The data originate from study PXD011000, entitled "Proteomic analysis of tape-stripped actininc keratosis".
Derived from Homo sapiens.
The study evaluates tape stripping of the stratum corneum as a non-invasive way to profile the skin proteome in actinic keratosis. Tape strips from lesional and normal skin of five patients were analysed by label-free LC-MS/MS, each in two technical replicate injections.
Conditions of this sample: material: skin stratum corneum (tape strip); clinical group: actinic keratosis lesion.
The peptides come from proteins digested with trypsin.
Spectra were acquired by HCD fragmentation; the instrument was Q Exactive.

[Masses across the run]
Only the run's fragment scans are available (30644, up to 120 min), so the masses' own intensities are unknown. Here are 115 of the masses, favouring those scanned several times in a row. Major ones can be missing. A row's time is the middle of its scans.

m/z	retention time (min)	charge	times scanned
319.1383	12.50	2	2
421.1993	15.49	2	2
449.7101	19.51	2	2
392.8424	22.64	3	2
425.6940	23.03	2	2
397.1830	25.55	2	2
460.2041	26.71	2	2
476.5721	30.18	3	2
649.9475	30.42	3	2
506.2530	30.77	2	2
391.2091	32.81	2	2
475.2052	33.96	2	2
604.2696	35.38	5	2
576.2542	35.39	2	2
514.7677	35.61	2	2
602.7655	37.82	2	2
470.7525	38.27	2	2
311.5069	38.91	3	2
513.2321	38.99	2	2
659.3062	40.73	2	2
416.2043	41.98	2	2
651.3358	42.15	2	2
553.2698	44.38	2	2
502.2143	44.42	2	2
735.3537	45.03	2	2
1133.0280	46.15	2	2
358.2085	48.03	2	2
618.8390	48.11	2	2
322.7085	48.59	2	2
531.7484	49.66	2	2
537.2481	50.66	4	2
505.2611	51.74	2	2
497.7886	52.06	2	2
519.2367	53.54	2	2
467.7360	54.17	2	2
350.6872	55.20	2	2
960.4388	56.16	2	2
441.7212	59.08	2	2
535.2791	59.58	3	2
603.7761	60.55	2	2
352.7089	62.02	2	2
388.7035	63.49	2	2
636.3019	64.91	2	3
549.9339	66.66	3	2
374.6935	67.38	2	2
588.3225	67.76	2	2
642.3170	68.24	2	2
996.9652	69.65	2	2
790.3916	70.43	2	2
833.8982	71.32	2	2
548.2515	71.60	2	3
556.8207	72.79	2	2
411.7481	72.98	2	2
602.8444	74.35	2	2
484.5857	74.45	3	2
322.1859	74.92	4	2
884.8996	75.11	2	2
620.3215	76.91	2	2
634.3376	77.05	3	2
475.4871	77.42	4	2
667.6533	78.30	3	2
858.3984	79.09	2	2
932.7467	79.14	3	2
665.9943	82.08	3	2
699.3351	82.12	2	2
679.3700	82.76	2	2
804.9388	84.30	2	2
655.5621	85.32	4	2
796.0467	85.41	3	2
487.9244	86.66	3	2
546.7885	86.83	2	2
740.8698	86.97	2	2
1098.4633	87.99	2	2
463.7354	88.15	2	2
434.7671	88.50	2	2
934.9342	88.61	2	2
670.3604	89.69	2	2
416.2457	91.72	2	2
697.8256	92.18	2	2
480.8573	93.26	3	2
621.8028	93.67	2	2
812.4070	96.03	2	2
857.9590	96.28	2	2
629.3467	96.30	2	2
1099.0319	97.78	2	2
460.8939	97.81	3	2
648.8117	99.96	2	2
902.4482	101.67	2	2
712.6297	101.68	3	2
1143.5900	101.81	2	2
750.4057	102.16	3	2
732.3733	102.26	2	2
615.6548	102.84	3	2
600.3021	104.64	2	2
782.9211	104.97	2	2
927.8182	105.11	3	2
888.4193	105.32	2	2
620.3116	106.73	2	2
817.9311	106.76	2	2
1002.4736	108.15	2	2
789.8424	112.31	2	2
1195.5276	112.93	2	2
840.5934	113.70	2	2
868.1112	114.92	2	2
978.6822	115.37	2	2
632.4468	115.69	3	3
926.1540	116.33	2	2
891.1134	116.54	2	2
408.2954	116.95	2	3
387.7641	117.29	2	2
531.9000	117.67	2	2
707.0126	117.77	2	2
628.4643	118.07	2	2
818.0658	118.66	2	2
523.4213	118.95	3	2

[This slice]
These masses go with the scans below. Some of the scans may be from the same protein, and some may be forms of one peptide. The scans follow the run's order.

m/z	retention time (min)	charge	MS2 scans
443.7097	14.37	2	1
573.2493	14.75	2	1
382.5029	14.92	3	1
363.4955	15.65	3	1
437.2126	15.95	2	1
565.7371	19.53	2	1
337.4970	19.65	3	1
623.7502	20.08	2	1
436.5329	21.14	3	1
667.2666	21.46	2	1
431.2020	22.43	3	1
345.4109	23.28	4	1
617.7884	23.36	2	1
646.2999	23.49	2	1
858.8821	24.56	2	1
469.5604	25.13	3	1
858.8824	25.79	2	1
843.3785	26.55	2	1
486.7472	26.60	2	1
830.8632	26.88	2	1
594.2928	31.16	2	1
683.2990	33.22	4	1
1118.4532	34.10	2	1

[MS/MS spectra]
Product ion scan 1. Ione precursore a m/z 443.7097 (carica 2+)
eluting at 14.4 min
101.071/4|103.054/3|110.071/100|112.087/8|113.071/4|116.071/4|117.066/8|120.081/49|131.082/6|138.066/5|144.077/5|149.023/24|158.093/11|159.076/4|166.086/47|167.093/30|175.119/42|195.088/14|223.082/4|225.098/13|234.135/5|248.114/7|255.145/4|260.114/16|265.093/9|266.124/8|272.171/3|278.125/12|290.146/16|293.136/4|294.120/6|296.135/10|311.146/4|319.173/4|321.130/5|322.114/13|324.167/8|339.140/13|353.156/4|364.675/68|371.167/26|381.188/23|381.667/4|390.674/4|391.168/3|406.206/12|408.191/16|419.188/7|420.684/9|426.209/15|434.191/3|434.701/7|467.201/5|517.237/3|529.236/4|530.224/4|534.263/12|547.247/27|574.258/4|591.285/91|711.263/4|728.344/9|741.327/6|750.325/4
Matched peaks:
y1: 175.119
y3: 319.173
y4: 406.206
y5: 534.263
y6: 591.285
y7: 728.344
y7++: 364.675
y8++: 408.191
b2: 159.076
b3: 296.135
b4: 353.156
y1-NH3: 158.093
y5-NH3: 517.237
y6-NH3: 574.258
b3-H2O: 278.125
a2: 131.082
parent-H2O++: 434.701
int. HG-CO: 167.093
int. HG: 195.088
int. SH: 225.098
Imm-Q: 101.071
Imm-H: 110.071
Imm-R-NH3: 112.087
Shortlist: {"ASHGQSGSR": "99%"}
From: Filaggrin (FLG, P20930)

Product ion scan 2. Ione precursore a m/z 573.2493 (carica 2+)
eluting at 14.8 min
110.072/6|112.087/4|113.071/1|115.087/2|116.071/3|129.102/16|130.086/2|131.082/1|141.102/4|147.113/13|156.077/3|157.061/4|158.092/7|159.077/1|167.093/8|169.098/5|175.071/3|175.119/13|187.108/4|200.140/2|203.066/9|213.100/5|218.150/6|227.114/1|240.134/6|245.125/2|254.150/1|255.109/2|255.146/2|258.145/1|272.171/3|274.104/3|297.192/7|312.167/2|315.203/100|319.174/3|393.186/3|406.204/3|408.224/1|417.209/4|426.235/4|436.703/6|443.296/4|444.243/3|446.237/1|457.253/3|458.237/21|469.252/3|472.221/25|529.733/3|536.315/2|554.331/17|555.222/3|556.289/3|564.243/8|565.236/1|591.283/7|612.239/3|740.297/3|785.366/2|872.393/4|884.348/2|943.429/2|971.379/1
Relative to scan 1, the neutral mass is about 259.08 Da heavier. The peaks in common include scan 1's y1, y3, y4 and y6. Shifted by that mass: scan 1's b3 to 555.222 (b5 here), b4 to 612.239 (b6 here).
Matched peaks:
y1: 175.119
y3: 319.174
y4: 406.204
y6: 591.283
y7: 785.366
y7++: 393.186
y8: 872.393
y8++: 436.703
y9: 943.429
y9++: 472.221
y10++: 529.733
b2: 203.066
b3: 274.104
b5: 555.222
b6: 612.239
b7: 740.297
b9: 884.348
b10: 971.379
y1-NH3: 158.092
y2-NH3: 245.125
a2: 175.071
parent-H2O++: 564.243
Imm-H: 110.072
Imm-R-NH3: 112.087
Shortlist: {"SDASH[Carbamidomethyl]GQSGSR": "90%"}
From: Filaggrin (FLG, P20930)

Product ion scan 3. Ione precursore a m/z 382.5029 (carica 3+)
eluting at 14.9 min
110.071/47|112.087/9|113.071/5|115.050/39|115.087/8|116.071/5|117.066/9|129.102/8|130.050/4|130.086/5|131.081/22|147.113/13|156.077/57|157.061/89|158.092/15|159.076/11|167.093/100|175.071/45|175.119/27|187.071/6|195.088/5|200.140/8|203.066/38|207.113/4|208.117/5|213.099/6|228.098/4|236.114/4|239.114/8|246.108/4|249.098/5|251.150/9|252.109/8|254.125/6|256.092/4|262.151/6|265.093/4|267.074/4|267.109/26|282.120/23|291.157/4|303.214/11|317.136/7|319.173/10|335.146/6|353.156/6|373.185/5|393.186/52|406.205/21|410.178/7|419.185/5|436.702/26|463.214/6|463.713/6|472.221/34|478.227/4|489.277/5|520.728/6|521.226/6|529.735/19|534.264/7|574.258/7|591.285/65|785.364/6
Same neutral mass as scan 2, in a different charge state and at about the same time. Recurring here: scan 2's y3, y4, y6, y7, y7++, y8++, y9++ and y10++.
Matched peaks:
y1: 175.119
y2: 262.151
y3: 319.173
y4: 406.205
y5: 534.264
y6: 591.285
y7: 785.364
y7++: 393.186
y8++: 436.702
y9++: 472.221
y10++: 529.735
b2: 203.066
y1-NH3: 158.092
y6-NH3: 574.258
y9-H2O++: 463.214
y9-NH3++: 463.713
y10-H2O++: 520.728
y10-NH3++: 521.226
b3-H2O: 256.092
a2: 175.071
a3: 246.108
int. AS-CO: 131.081
int. AS: 159.076
int. DA: 187.071
int. H[Carbamidomethyl]G: 252.109
int. SH[Carbamidomethyl]-CO: 254.125
int. SH[Carbamidomethyl]: 282.120
int. ASH[Carbamidomethyl]-H2O: 335.146
int. ASH[Carbamidomethyl]: 353.156
int. ASH[Carbamidomethyl]G: 410.178
Imm-H: 110.071
Imm-R-NH3: 112.087
Shortlist: {"SDASH[Carbamidomethyl]GQSGSR": "90%"}
From: Filaggrin (FLG, P20930)

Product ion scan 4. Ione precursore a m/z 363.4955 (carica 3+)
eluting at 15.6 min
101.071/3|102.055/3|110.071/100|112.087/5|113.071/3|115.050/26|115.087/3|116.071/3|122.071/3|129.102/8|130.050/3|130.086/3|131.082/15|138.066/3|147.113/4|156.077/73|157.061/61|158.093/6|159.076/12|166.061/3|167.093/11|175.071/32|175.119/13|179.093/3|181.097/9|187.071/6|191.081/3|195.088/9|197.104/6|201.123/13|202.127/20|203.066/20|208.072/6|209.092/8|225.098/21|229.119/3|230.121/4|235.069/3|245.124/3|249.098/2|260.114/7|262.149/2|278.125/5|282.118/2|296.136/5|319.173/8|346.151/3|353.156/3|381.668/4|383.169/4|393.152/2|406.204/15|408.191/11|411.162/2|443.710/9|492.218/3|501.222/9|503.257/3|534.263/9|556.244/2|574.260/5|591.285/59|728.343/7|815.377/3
Compared with scan 2, the neutral mass is about 57.02 Da lighter. The peaks in common include scan 2's b2, y1, y3, y4 and y6. Shifted by that mass, divided by the ion's charge: that scan's y7 to 728.343, y8 to 815.377, y8++ to 408.191, y9++ to 443.710, y10++ to 501.222.
Matched peaks:
y1: 175.119
y2: 262.149
y3: 319.173
y4: 406.204
y5: 534.263
y6: 591.285
y7: 728.343
y8: 815.377
y8++: 408.191
y9++: 443.710
y10++: 501.222
b2: 203.066
y1-NH3: 158.093
y2-NH3: 245.124
y6-NH3: 574.260
y10-H2O++: 492.218
a2: 175.071
int. AS-CO: 131.082
int. AS: 159.076
int. HG-CO: 167.093
int. DA: 187.071
int. HG: 195.088
int. SH-CO: 197.104
int. SH: 225.098
int. ASH-H2O: 278.125
int. SHG: 282.118
int. ASH: 296.136
int. ASHG: 353.156
int. DASH: 411.162
Imm-Q: 101.071
Imm-H: 110.071
Imm-R-NH3: 112.087
Shortlist: {"SDASHGQSGSR": "99%"}
From: Filaggrin (FLG, P20930)

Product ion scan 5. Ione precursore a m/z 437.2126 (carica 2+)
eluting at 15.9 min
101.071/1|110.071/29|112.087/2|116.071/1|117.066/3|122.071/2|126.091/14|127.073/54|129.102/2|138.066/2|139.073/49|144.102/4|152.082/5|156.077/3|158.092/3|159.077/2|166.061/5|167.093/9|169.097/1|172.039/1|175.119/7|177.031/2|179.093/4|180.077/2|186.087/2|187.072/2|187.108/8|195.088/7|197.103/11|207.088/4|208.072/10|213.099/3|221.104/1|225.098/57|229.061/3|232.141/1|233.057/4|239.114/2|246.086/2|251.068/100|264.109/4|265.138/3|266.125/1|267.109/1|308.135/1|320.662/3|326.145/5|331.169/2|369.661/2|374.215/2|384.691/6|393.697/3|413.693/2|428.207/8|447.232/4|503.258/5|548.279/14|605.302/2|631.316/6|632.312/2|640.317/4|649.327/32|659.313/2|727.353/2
Matched peaks:
y1: 175.119
y2: 232.141
y4: 447.232
y5: 548.279
y6: 649.327
y7++: 393.697
b2: 225.098
b3: 326.145
y1-NH3: 158.092
y6-H2O: 631.316
y7-H2O++: 384.691
b2-H2O: 207.088
b3-H2O: 308.135
a2: 197.103
parent-H2O++: 428.207
Imm-Q: 101.071
Imm-H: 110.071
Imm-R-NH3: 112.087
Shortlist: {"SHTTSQGR": "99%"}
From: Filaggrin (FLG, P20930)

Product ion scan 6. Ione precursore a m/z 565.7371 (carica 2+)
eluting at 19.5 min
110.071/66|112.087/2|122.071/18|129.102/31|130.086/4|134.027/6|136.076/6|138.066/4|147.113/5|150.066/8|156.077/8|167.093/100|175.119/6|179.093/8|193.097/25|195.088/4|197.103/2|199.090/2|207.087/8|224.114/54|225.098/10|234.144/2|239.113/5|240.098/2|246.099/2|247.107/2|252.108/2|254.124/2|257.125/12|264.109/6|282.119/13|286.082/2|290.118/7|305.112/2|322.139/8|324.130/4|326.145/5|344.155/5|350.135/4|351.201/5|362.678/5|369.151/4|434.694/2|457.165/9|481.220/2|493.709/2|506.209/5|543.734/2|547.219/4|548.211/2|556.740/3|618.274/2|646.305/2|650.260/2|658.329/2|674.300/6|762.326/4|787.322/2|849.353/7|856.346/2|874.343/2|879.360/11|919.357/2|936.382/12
Matched peaks:
y2: 257.125
y3: 344.155
y4: 481.220
y5: 618.274
y7: 762.326
y8: 849.353
y9++: 493.709
b3: 282.119
b4: 369.151
b7: 650.260
b8: 787.322
b9: 874.343
b10++: 506.209
y2-H2O: 239.113
y3-H2O: 326.145
b3-H2O: 264.109
b9-H2O: 856.346
a3: 254.124
parent-H2O++: 556.740
Imm-H: 110.071
Shortlist: {"SGHSGSHHSHT": "90%"}
From: Filaggrin (FLG, P20930)

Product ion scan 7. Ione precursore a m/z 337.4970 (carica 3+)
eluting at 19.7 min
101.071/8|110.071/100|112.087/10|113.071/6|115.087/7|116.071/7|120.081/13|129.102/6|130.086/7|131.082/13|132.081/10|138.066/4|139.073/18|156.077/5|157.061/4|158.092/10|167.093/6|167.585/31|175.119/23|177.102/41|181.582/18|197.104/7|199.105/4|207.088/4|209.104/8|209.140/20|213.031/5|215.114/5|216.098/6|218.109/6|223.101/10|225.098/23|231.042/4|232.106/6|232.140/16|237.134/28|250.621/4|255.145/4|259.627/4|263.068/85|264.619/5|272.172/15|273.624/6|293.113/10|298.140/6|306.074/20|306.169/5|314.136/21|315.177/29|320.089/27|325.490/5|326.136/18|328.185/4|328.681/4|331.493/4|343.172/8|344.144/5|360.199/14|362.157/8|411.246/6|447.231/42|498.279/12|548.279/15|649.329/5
Against scan 5, this peptide measures about 137.06 Da heavier. The peaks in common include that scan's y1, y2, y4, y5 and y6. Moved by the same mass: that scan's b2 to 362.157 (b3 here).
Matched peaks:
y1: 175.119
y2: 232.140
y3: 360.199
y4: 447.231
y5: 548.279
y6: 649.329
b2: 225.098
b3: 362.157
b3++: 181.582
b4++: 232.106
y1-NH3: 158.092
y2-NH3: 215.114
y3-NH3: 343.172
b2-H2O: 207.088
b3-H2O: 344.144
b4-H2O++: 223.101
b5-H2O++: 273.624
a2: 197.104
parent-H2O+++: 331.493
Imm-Q: 101.071
Imm-H: 110.071
Imm-R-NH3: 112.087
Shortlist: {"HSHTTSQGR": "99%"}
From: Filaggrin (FLG, P20930)

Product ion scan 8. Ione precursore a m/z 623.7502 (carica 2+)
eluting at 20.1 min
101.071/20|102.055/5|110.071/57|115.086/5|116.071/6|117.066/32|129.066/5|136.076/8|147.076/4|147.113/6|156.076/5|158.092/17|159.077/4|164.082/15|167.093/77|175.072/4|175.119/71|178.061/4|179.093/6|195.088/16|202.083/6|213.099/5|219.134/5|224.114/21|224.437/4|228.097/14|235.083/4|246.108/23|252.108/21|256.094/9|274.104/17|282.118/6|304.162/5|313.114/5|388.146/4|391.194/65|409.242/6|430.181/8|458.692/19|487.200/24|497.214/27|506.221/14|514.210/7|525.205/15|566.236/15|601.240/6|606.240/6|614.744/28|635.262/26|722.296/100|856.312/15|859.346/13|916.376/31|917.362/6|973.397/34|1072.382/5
Matched peaks:
y1: 175.119
y2: 304.162
y3: 391.194
y4: 506.221
y5: 635.262
y6: 722.296
y7: 859.346
y7++: 430.181
y8: 916.376
y8++: 458.692
y10++: 566.236
b4: 388.146
b5: 525.205
b8: 856.312
b10: 1072.382
y1-NH3: 158.092
y9-NH3++: 514.210
b3-H2O: 313.114
a2: 175.072
a5: 497.214
parent-H2O++: 614.744
int. GH-CO: 167.093
int. GH: 195.088
int. GHS: 282.118
Imm-Q: 101.071
Imm-E: 102.055
Imm-H: 110.071
Shortlist: {"DSQGHSEDSER": "99%"}
From: Filaggrin (FLG, P20930)

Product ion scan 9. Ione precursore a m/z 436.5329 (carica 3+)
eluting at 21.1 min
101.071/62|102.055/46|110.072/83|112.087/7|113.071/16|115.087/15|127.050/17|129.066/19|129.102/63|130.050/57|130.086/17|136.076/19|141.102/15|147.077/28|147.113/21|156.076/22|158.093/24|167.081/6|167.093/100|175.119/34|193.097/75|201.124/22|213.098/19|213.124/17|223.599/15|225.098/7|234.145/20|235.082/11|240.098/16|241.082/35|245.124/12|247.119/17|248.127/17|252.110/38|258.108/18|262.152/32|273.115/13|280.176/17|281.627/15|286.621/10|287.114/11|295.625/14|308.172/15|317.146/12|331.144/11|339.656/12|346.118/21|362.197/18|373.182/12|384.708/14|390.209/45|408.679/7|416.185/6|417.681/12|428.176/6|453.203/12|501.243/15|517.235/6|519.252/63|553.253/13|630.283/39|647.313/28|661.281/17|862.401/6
Matched peaks:
y1: 175.119
y2: 262.152
y3: 390.209
y4: 519.252
y5: 647.313
y8: 862.401
b2: 252.110
b3++: 223.599
b5++: 295.625
b6: 661.281
b6++: 331.144
y1-NH3: 158.093
y2-NH3: 245.124
y3-NH3: 373.182
y4-H2O: 501.243
y5-NH3: 630.283
b2-NH3: 235.082
b3-H2O: 428.176
b5-H2O++: 286.621
b5-NH3++: 287.114
Imm-Q: 101.071
Imm-E: 102.055
Imm-H: 110.072
Imm-R-NH3: 112.087
Shortlist: {"NHH[Carbamidomethyl]GSAQEQSR": "70%", "another sequence or form": "30%"}
From: Filaggrin (FLG, P20930), if the peptide is right

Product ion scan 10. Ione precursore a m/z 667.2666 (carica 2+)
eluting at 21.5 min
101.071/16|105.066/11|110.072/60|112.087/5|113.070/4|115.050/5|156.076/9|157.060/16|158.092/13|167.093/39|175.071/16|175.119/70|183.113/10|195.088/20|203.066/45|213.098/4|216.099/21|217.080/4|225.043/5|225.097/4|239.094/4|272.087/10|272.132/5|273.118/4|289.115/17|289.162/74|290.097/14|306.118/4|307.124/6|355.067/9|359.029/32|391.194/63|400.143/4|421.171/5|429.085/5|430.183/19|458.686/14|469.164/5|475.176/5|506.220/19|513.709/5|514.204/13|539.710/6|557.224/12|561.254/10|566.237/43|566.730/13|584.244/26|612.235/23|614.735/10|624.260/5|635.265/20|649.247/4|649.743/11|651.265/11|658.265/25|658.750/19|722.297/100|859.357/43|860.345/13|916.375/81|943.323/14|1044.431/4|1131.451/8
Compared with scan 8, the neutral mass is about 87.03 Da heavier. The peaks in common include scan 8's y4, y5, y6, y7, y7++, y8, y8++ and y10++. Shifted by that mass: that scan's b4 to 475.176 (b5 here), b5 to 612.235 (b6 here).
Matched peaks:
y1: 175.119
y3: 391.194
y4: 506.220
y5: 635.265
y6: 722.297
y7: 859.357
y7++: 430.183
y8: 916.375
y8++: 458.686
y9: 1044.431
y10: 1131.451
y10++: 566.237
b2: 203.066
b3: 290.097
b5: 475.176
b6: 612.235
b9: 943.323
y1-NH3: 158.092
y7-H2O++: 421.171
y9-H2O++: 513.709
y9-NH3++: 514.204
y10-H2O++: 557.224
y11-H2O++: 614.735
b3-H2O: 272.087
b4-H2O: 400.143
a2: 175.071
a6: 584.244
parent-H2O++: 658.265
parent-NH3++: 658.750
int. GH-CO: 167.093
int. GH: 195.088
int. SQ: 216.099
int. SE: 217.080
int. HS: 225.097
int. SQG: 273.118
int. HSED: 469.164
Imm-Q: 101.071
Imm-H: 110.072
Imm-R-NH3: 112.087
Shortlist: {"SDSQGHSEDSER": "99%"}
From: Filaggrin (FLG, P20930)

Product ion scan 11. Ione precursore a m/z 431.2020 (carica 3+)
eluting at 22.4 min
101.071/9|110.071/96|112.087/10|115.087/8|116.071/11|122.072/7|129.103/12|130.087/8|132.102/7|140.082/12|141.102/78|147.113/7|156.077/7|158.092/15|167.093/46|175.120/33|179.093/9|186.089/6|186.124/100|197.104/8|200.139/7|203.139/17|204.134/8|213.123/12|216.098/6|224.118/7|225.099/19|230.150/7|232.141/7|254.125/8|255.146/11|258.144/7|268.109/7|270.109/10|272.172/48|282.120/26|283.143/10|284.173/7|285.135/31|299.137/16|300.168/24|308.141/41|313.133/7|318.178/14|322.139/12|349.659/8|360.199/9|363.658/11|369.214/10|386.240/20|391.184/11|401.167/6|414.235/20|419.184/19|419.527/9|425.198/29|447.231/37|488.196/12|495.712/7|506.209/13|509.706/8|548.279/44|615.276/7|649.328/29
Against scan 7, the neutral mass is about 281.12 Da heavier. The peaks in common include that scan's y1, y2, y3, y4, y5 and y6. Shifted by that mass, divided by the ion's charge: scan 7's b2 to 506.209 (b5 here), b3++ to 322.139 (b6++ here).
Matched peaks:
y1: 175.120
y2: 232.141
y3: 360.199
y4: 447.231
y4++: 224.118
y5: 548.279
y6: 649.328
b3: 282.120
b5: 506.209
b6++: 322.139
y1-NH3: 158.092
b4-H2O: 401.167
b5-H2O: 488.196
b6-H2O++: 313.133
b7-H2O++: 363.658
a3: 254.125
parent-H2O+++: 425.198
Imm-Q: 101.071
Imm-H: 110.071
Imm-R-NH3: 112.087
Shortlist: {"GSHHSHTTSQGR": "99%"}
From: Filaggrin (FLG, P20930)

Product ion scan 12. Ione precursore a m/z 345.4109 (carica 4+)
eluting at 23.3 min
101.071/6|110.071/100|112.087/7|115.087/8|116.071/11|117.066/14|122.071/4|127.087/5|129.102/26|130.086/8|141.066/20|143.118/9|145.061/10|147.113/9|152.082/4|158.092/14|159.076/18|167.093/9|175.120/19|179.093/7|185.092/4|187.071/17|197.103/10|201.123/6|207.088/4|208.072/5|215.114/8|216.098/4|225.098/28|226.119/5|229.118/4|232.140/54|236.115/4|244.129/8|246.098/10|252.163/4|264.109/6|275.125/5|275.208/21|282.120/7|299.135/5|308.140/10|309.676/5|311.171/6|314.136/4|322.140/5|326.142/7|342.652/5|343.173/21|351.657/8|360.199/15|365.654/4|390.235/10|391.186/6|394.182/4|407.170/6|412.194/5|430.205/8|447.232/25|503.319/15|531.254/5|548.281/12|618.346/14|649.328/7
Relative to scan 11, the neutral mass is about 87.03 Da heavier. The peaks in common include that scan's y1, y2, y3, y4, y5 and y6. Shifted by that mass, divided by the ion's charge: scan 11's b6++ to 365.654 (b7++ here).
Matched peaks:
y1: 175.120
y2: 232.140
y3: 360.199
y4: 447.232
y5: 548.281
y6: 649.328
y11+++: 412.194
b2: 145.061
b7++: 365.654
y1-NH3: 158.092
y2-NH3: 215.114
y3-NH3: 343.173
y4-NH3: 430.205
y5-NH3: 531.254
b8-H2O++: 407.170
a2: 117.066
int. SH-CO: 197.103
int. SH-H2O: 207.088
int. SQ: 216.098
int. SH: 225.098
int. GSH-H2O: 264.109
int. HH: 275.125
int. GSH: 282.120
Imm-Q: 101.071
Imm-H: 110.071
Imm-R-NH3: 112.087
Shortlist: {"SGSHHSHTTSQGR": "99%"}
From: Filaggrin (FLG, P20930)

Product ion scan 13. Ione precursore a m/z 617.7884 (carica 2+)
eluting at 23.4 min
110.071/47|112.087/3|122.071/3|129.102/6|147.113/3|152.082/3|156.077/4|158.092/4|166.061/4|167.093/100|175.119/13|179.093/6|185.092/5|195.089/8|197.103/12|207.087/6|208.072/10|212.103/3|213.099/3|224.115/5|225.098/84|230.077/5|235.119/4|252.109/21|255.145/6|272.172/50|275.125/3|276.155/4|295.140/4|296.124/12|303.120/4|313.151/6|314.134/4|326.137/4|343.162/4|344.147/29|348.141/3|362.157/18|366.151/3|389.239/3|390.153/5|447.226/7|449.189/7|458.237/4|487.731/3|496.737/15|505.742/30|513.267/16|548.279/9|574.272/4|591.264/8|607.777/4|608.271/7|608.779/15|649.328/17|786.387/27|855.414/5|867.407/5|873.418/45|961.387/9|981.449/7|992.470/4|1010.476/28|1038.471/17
Compared with scan 11, this peptide measures about 57.02 Da lighter. Recurring here: that scan's y1, y5 and y6. Moved by the same mass: scan 11's b3 to 225.098 (b2 here), b5 to 449.189 (b4 here).
Matched peaks:
y1: 175.119
y5: 548.279
y6: 649.328
y7: 786.387
y8: 873.418
y9: 1010.476
y9++: 505.742
y10++: 574.272
b2: 225.098
b3: 362.157
b4: 449.189
y1-NH3: 158.092
y8-H2O: 855.414
y9-H2O: 992.470
y9-H2O++: 496.737
b2-H2O: 207.087
a2: 197.103
parent-H2O++: 608.779
int. HH: 275.125
Imm-H: 110.071
Imm-R-NH3: 112.087
Shortlist: {"SHHSHTTSQGR": "99%"}
From: Filaggrin (FLG, P20930)

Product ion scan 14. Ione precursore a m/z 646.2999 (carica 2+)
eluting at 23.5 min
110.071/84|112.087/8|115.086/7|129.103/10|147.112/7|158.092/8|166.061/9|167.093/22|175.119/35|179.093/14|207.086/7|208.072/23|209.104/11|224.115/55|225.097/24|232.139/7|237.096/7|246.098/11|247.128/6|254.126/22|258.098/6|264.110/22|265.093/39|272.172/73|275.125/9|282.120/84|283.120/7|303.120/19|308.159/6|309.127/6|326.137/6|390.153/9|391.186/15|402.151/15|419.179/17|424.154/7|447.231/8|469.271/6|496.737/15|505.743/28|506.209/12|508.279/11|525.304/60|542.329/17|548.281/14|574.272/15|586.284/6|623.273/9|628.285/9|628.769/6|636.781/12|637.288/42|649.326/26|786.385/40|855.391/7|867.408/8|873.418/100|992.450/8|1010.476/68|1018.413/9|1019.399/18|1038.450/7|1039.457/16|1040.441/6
The same neutral mass as scan 11, in a different charge state. The peaks in common include scan 11's b3, b5, y1, y2, y4, y5 and y6.
Matched peaks:
y1: 175.119
y2: 232.139
y4: 447.231
y5: 548.281
y6: 649.326
y7: 786.385
y8: 873.418
y9: 1010.476
y9++: 505.743
y10++: 574.272
b3: 282.120
b4: 419.179
b5: 506.209
y1-NH3: 158.092
y9-H2O++: 496.737
b3-H2O: 264.110
a3: 254.126
a4: 391.186
parent-H2O++: 637.288
int. SH-H2O: 207.086
int. SH: 225.097
int. HH-CO: 247.128
int. HH: 275.125
Imm-H: 110.071
Imm-R-NH3: 112.087
Shortlist: {"GSHHSHTTSQGR": "99%"}
From: Filaggrin (FLG, P20930)

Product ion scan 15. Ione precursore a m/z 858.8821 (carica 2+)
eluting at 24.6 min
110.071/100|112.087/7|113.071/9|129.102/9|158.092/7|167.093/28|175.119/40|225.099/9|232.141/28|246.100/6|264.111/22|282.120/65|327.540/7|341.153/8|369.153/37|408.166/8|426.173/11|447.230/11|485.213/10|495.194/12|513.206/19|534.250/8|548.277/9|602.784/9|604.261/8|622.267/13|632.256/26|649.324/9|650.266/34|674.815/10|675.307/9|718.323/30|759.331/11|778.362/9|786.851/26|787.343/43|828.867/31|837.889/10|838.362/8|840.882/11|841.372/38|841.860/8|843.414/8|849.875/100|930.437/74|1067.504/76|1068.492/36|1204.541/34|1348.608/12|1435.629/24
Compared with scan 12, this peptide measures about 338.14 Da heavier. Shared peaks include scan 12's y1, y2, y4, y5 and y6.
Matched peaks:
y1: 175.119
y2: 232.141
y4: 447.230
y5: 548.277
y6: 649.324
y7: 843.414
y8: 930.437
y9: 1067.504
y9++: 534.250
y10: 1204.541
y10++: 602.784
y12: 1348.608
y12++: 674.815
y13: 1435.629
y13++: 718.323
y14++: 786.851
b3: 282.120
b4: 369.153
b5: 426.173
b6: 513.206
b7: 650.266
y1-NH3: 158.092
b3-H2O: 264.111
b5-H2O: 408.166
b6-H2O: 495.194
b7-H2O: 632.256
a6: 485.213
a7: 622.267
parent-H2O++: 849.875
int. HS: 225.099
Imm-H: 110.071
Imm-R-NH3: 112.087
Shortlist: {"SGHSGSHHSH[Carbamidomethyl]TTSQGR": "90%"}
From: Filaggrin (FLG, P20930)

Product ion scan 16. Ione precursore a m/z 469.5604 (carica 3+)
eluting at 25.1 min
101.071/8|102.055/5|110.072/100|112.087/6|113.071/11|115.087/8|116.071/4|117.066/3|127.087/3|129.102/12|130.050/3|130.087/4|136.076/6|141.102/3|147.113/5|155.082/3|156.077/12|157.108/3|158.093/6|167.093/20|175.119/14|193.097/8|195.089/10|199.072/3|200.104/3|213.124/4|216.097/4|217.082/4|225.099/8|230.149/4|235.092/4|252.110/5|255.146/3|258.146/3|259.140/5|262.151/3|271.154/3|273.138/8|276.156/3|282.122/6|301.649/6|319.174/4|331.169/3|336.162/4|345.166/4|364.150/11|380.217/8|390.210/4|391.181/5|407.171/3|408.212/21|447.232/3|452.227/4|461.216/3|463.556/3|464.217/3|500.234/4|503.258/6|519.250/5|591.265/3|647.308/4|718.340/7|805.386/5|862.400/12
Matched peaks:
y1: 175.119
y2: 262.151
y3: 390.210
y4: 519.250
y5: 647.308
y6: 718.340
y7: 805.386
y8: 862.400
y9++: 500.234
b2: 271.154
b3: 408.212
b4++: 273.138
b5++: 301.649
b6++: 345.166
y1-H2O: 157.108
y1-NH3: 158.093
b3-NH3: 391.181
b6-H2O++: 336.162
a3: 380.217
parent-H2O+++: 463.556
int. HG-CO: 167.093
int. HG: 195.089
int. AQ: 200.104
int. QS: 216.097
int. NH: 252.110
int. HGS: 282.122
Imm-Q: 101.071
Imm-E: 102.055
Imm-H: 110.072
Imm-R-NH3: 112.087
Shortlist: {"RNHHGSAQEQSR": "99%"}
From: Filaggrin (FLG, P20930)

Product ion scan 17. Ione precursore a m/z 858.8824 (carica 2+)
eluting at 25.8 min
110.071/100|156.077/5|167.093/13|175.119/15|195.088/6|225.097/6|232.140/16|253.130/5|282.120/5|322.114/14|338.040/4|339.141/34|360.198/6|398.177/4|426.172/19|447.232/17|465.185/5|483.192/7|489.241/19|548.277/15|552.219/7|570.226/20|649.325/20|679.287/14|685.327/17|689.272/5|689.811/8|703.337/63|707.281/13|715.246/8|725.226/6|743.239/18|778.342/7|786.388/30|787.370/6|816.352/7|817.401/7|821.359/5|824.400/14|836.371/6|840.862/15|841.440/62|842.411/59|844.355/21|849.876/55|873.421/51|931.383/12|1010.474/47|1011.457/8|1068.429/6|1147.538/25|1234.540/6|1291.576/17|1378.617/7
Same precursor as scan 15. A modification may sit on another residue here, which would move the fragments between the two sites. Shared peaks include scan 15's y1, y2, y4, y5 and y6.
Matched peaks:
y1: 175.119
y2: 232.140
y3: 360.198
y4: 447.232
y5: 548.277
y6: 649.325
y7: 786.388
y8: 873.421
y9: 1010.474
y10: 1147.538
y12: 1291.576
y13: 1378.617
y13++: 689.811
b3: 339.141
b4: 426.172
b5: 483.192
b6: 570.226
b7: 707.281
b8: 844.355
b9: 931.383
b10: 1068.429
b13++: 679.287
y15-NH3++: 778.342
b5-H2O: 465.185
b6-H2O: 552.219
b7-H2O: 689.272
a4: 398.177
a8: 816.352
parent-H2O++: 849.876
int. GH-CO: 167.093
int. GH: 195.088
int. HS: 225.097
int. GHS: 282.120
Imm-H: 110.071
Shortlist: {"[Carbamidomethyl]-SGHSGSHHSHTTSQGR": "75%", "another sequence or form": "25%"}
From: Filaggrin (FLG, P20930), if the peptide is right

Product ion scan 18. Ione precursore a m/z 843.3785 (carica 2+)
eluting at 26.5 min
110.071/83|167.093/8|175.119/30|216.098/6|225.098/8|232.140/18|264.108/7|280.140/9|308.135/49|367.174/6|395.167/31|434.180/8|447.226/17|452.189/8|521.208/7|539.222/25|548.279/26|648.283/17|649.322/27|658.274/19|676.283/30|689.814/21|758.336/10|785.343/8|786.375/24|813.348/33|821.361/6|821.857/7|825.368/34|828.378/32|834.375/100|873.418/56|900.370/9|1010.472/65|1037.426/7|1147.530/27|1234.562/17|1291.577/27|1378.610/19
Against scan 15, this peptide measures about 31.01 Da lighter. The peaks in common include that scan's y1, y2, y4, y5 and y6. Moved by the same mass: scan 15's b5 to 395.167 (b4 here).
Matched peaks:
y1: 175.119
y2: 232.140
y4: 447.226
y5: 548.279
y6: 649.322
y7: 786.375
y8: 873.418
y9: 1010.472
y10: 1147.530
y11: 1234.562
y12: 1291.577
y13: 1378.610
y13++: 689.814
y14++: 758.336
b3: 308.135
b4: 395.167
b5: 452.189
b6: 539.222
b7: 676.283
b8: 813.348
b9: 900.370
b10: 1037.426
b5-H2O: 434.180
b6-H2O: 521.208
b7-H2O: 658.274
a3: 280.140
a4: 367.174
a7: 648.283
a8: 785.343
parent-H2O++: 834.375
int. SQ: 216.098
int. HS: 225.098
Imm-H: 110.071
Shortlist: {"[Delta:H(2)C(2)]-SGHSGSHHSHTTSQGR": "90%"}
From: Filaggrin (FLG, P20930)

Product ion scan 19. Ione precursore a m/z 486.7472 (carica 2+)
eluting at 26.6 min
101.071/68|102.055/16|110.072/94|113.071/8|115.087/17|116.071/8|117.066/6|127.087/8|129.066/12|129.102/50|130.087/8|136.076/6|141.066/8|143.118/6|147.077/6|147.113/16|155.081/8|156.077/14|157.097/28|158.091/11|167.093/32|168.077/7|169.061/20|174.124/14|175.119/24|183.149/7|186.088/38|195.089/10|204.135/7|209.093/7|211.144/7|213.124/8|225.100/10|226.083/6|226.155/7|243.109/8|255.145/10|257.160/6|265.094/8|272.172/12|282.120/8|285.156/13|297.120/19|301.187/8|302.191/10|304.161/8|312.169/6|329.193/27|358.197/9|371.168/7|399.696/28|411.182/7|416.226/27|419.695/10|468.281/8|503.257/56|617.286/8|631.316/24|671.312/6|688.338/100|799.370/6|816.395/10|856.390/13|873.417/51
Matched peaks:
y1: 175.119
y2: 272.172
y3: 329.193
y4: 416.226
y5: 503.257
y6: 631.316
y7: 688.338
y8: 816.395
y9: 873.417
b2: 157.097
b3: 285.156
y1-NH3: 158.091
y2-NH3: 255.145
y3-NH3: 312.169
y7-NH3: 671.312
y8-NH3: 799.370
y8-H2O++: 399.696
y9-NH3: 856.390
a2: 129.102
a3: 257.160
int. GP-CO: 127.087
int. GP: 155.081
int. GQ: 186.088
int. GQG: 243.109
int. GQGQ: 371.168
Imm-Q: 101.071
Shortlist: {"VGQGQSSGPR": "99%"}
From: Filaggrin (FLG, P20930)

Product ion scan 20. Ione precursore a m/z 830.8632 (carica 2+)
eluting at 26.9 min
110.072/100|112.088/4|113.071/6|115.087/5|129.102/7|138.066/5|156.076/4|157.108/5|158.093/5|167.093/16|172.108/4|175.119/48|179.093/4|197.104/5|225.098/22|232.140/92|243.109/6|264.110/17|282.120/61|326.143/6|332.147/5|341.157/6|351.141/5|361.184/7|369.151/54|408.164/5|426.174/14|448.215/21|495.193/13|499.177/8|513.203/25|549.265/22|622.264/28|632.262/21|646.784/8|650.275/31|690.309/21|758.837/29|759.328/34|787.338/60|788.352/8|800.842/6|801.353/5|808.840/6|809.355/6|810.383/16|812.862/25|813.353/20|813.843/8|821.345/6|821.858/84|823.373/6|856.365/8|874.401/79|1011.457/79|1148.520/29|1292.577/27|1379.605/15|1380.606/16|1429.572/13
Relative to scan 15, this peptide measures about 56.04 Da lighter. The peaks in common include that scan's b3, b4, b5, b6, y1 and y2. Shifted by that mass, divided by the ion's charge: scan 15's y8 to 874.401, y9 to 1011.457, y10 to 1148.520, y12 to 1292.577, y12++ to 646.784.
Matched peaks:
y1: 175.119
y2: 232.140
y3: 361.184
y4: 448.215
y5: 549.265
y8: 874.401
y9: 1011.457
y10: 1148.520
y12: 1292.577
y12++: 646.784
y13: 1379.605
y13++: 690.309
y14++: 758.837
b3: 282.120
b4: 369.151
b5: 426.174
b6: 513.203
b14: 1429.572
y1-H2O: 157.108
y1-NH3: 158.093
b3-H2O: 264.110
b4-H2O: 351.141
b5-H2O: 408.164
b6-H2O: 495.193
a4: 341.157
parent-H2O++: 821.858
int. HS-CO: 197.104
int. HS: 225.098
int. SHT: 326.143
Imm-H: 110.072
Imm-R-NH3: 112.088
y13 isotope: 1380.606
Shortlist: {"SGHSGSHHSHTTSQ[Deamidated]GR": "99%"}
From: Filaggrin (FLG, P20930)

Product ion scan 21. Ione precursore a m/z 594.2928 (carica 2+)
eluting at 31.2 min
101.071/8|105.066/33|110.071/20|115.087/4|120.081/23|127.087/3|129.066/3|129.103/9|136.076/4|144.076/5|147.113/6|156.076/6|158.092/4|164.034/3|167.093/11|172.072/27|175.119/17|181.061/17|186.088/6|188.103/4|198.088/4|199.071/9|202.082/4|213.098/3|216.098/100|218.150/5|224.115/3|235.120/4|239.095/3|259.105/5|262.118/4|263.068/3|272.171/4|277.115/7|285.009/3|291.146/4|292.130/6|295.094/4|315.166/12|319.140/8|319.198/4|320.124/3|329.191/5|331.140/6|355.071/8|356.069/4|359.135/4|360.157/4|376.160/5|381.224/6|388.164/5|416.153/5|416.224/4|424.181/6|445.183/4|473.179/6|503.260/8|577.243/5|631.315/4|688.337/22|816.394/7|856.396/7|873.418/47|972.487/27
Relative to scan 19, the neutral mass is about 215.09 Da heavier. Shared peaks include scan 19's y2, y3, y4, y5, y6, y7, y8 and y9.
Matched peaks:
y1: 175.119
y2: 272.171
y3: 329.191
y4: 416.224
y5: 503.260
y6: 631.315
y7: 688.337
y8: 816.394
y9: 873.418
y10: 972.487
b2: 216.098
b3: 315.166
y1-NH3: 158.092
y9-NH3: 856.396
b2-H2O: 198.088
b2-NH3: 199.071
a2: 188.103
int. GQ: 186.088
Imm-Q: 101.071
Shortlist: {"SQVGQGQSSGPR": "99%"}
From: Filaggrin (FLG, P20930)

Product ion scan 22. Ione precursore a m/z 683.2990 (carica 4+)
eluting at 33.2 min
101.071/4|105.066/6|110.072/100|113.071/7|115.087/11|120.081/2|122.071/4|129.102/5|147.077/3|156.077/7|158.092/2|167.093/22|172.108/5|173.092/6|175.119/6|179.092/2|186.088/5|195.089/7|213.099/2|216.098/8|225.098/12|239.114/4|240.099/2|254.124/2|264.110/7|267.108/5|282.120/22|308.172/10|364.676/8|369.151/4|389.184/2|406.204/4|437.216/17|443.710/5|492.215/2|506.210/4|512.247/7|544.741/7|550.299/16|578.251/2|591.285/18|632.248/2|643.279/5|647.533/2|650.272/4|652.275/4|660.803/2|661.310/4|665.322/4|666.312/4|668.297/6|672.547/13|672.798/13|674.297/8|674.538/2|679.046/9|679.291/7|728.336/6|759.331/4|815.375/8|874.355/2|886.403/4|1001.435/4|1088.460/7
Compared with scan 20, this peptide measures about 1069.46 Da heavier. Recurring here: that scan's b3, b4 and y1.
Matched peaks:
y1: 175.119
y4: 406.204
y6: 591.285
y7: 728.336
y7++: 364.676
y8: 815.375
y9: 886.403
y9++: 443.710
y10: 1001.435
y11: 1088.460
y11++: 544.741
y15++: 759.331
b3: 282.120
b4: 369.151
b9: 874.355
b10++: 506.210
y1-NH3: 158.092
y4-NH3++: 195.089
y10-H2O++: 492.215
b3-H2O: 264.110
b7-H2O: 632.248
a3: 254.124
parent-NH3++++: 679.046
int. GQ: 186.088
int. QS: 216.098
int. HS: 225.098
int. HT: 239.114
Imm-Q: 101.071
Imm-H: 110.072
parent-NH3++++ isotope: 679.291
Shortlist: {"SGHSGSHHSHTTSQ[Deamidated]GRSDASHGQSGSR": "80%", "SGHSGSHHSHTTSQGR[Deamidated]SDASHGQSGSR": "10%"}
From: Filaggrin (FLG, P20930)

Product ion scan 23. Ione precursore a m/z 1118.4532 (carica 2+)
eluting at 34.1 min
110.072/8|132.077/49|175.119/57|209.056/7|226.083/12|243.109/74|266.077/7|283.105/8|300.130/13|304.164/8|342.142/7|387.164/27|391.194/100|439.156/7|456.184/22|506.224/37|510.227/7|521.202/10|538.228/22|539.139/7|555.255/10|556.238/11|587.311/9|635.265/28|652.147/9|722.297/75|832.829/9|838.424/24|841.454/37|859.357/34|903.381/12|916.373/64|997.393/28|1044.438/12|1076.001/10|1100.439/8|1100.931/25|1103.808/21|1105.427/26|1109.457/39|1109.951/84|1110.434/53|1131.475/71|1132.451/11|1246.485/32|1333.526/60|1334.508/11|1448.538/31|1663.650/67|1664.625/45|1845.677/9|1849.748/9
Relative to scan 10, this peptide measures about 902.37 Da heavier. Recurring here: scan 10's y3, y4, y5, y6, y7, y8, y9 and y10. Shifted by that mass: that scan's b2 to 1105.427 (b11 here).
Matched peaks:
y1: 175.119
y2: 304.164
y3: 391.194
y4: 506.224
y5: 635.265
y6: 722.297
y7: 859.357
y8: 916.373
y9: 1044.438
y10: 1131.475
y11: 1246.485
y12: 1333.526
y13: 1448.538
y15: 1663.650
y17: 1849.748
y19++: 997.393
b2: 243.109
b3: 300.130
b4: 387.164
b9: 903.381
b11: 1105.427
b2-NH3: 226.083
b3-NH3: 283.105
b5-H2O: 456.184
b6-H2O: 555.255
b6-NH3: 556.238
parent-H2O++: 1109.457
parent-NH3++: 1109.951
Imm-H: 110.072
Shortlist: {"NQGSSVSQDSDSQGHSEDSER": "99%"}
From: Filaggrin (FLG, P20930)

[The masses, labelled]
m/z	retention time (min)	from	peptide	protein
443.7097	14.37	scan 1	ASHGQSGSR	FLG
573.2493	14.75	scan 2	SDASH[Carbamidomethyl]GQSGSR	FLG
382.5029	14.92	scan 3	SDASH[Carbamidomethyl]GQSGSR	FLG
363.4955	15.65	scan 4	SDASHGQSGSR	FLG
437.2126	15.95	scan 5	SHTTSQGR	FLG
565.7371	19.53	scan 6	SGHSGSHHSHT	FLG
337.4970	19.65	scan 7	HSHTTSQGR	FLG
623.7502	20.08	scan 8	DSQGHSEDSER	FLG
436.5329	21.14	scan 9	NHH[Carbamidomethyl]GSAQEQSR (uncertain)	FLG, if the peptide is right
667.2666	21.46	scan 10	SDSQGHSEDSER	FLG
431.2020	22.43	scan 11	GSHHSHTTSQGR	FLG
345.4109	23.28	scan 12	SGSHHSHTTSQGR	FLG
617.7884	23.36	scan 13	SHHSHTTSQGR	FLG
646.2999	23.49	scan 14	GSHHSHTTSQGR	FLG
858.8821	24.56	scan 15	SGHSGSHHSH[Carbamidomethyl]TTSQGR	FLG
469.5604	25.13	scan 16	RNHHGSAQEQSR	FLG
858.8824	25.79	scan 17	[Carbamidomethyl]-SGHSGSHHSHTTSQGR (uncertain)	FLG, if the peptide is right
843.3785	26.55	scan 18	[Delta:H(2)C(2)]-SGHSGSHHSHTTSQGR	FLG
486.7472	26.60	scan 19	VGQGQSSGPR	FLG
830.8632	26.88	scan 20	SGHSGSHHSHTTSQ[Deamidated]GR	FLG
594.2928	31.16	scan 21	SQVGQGQSSGPR	FLG
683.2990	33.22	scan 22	SGHSGSHHSHTTSQ[Deamidated]GRSDASHGQSGSR (site uncertain)	FLG
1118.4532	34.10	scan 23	NQGSSVSQDSDSQGHSEDSER	FLG

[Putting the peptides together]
- Scans 1, 2, 3, 4, 5, 6, 7, 8, 10, 11, 12, 13, 14, 15, 16, 18, 19, 20, 21, 22 and 23: 16 peptides of Filaggrin (FLG, P20930). These scans cover residues 539-565, 601-612, 616-636 and 643-654 of its 4061 residues. Scans 9 and 17 may belong here too.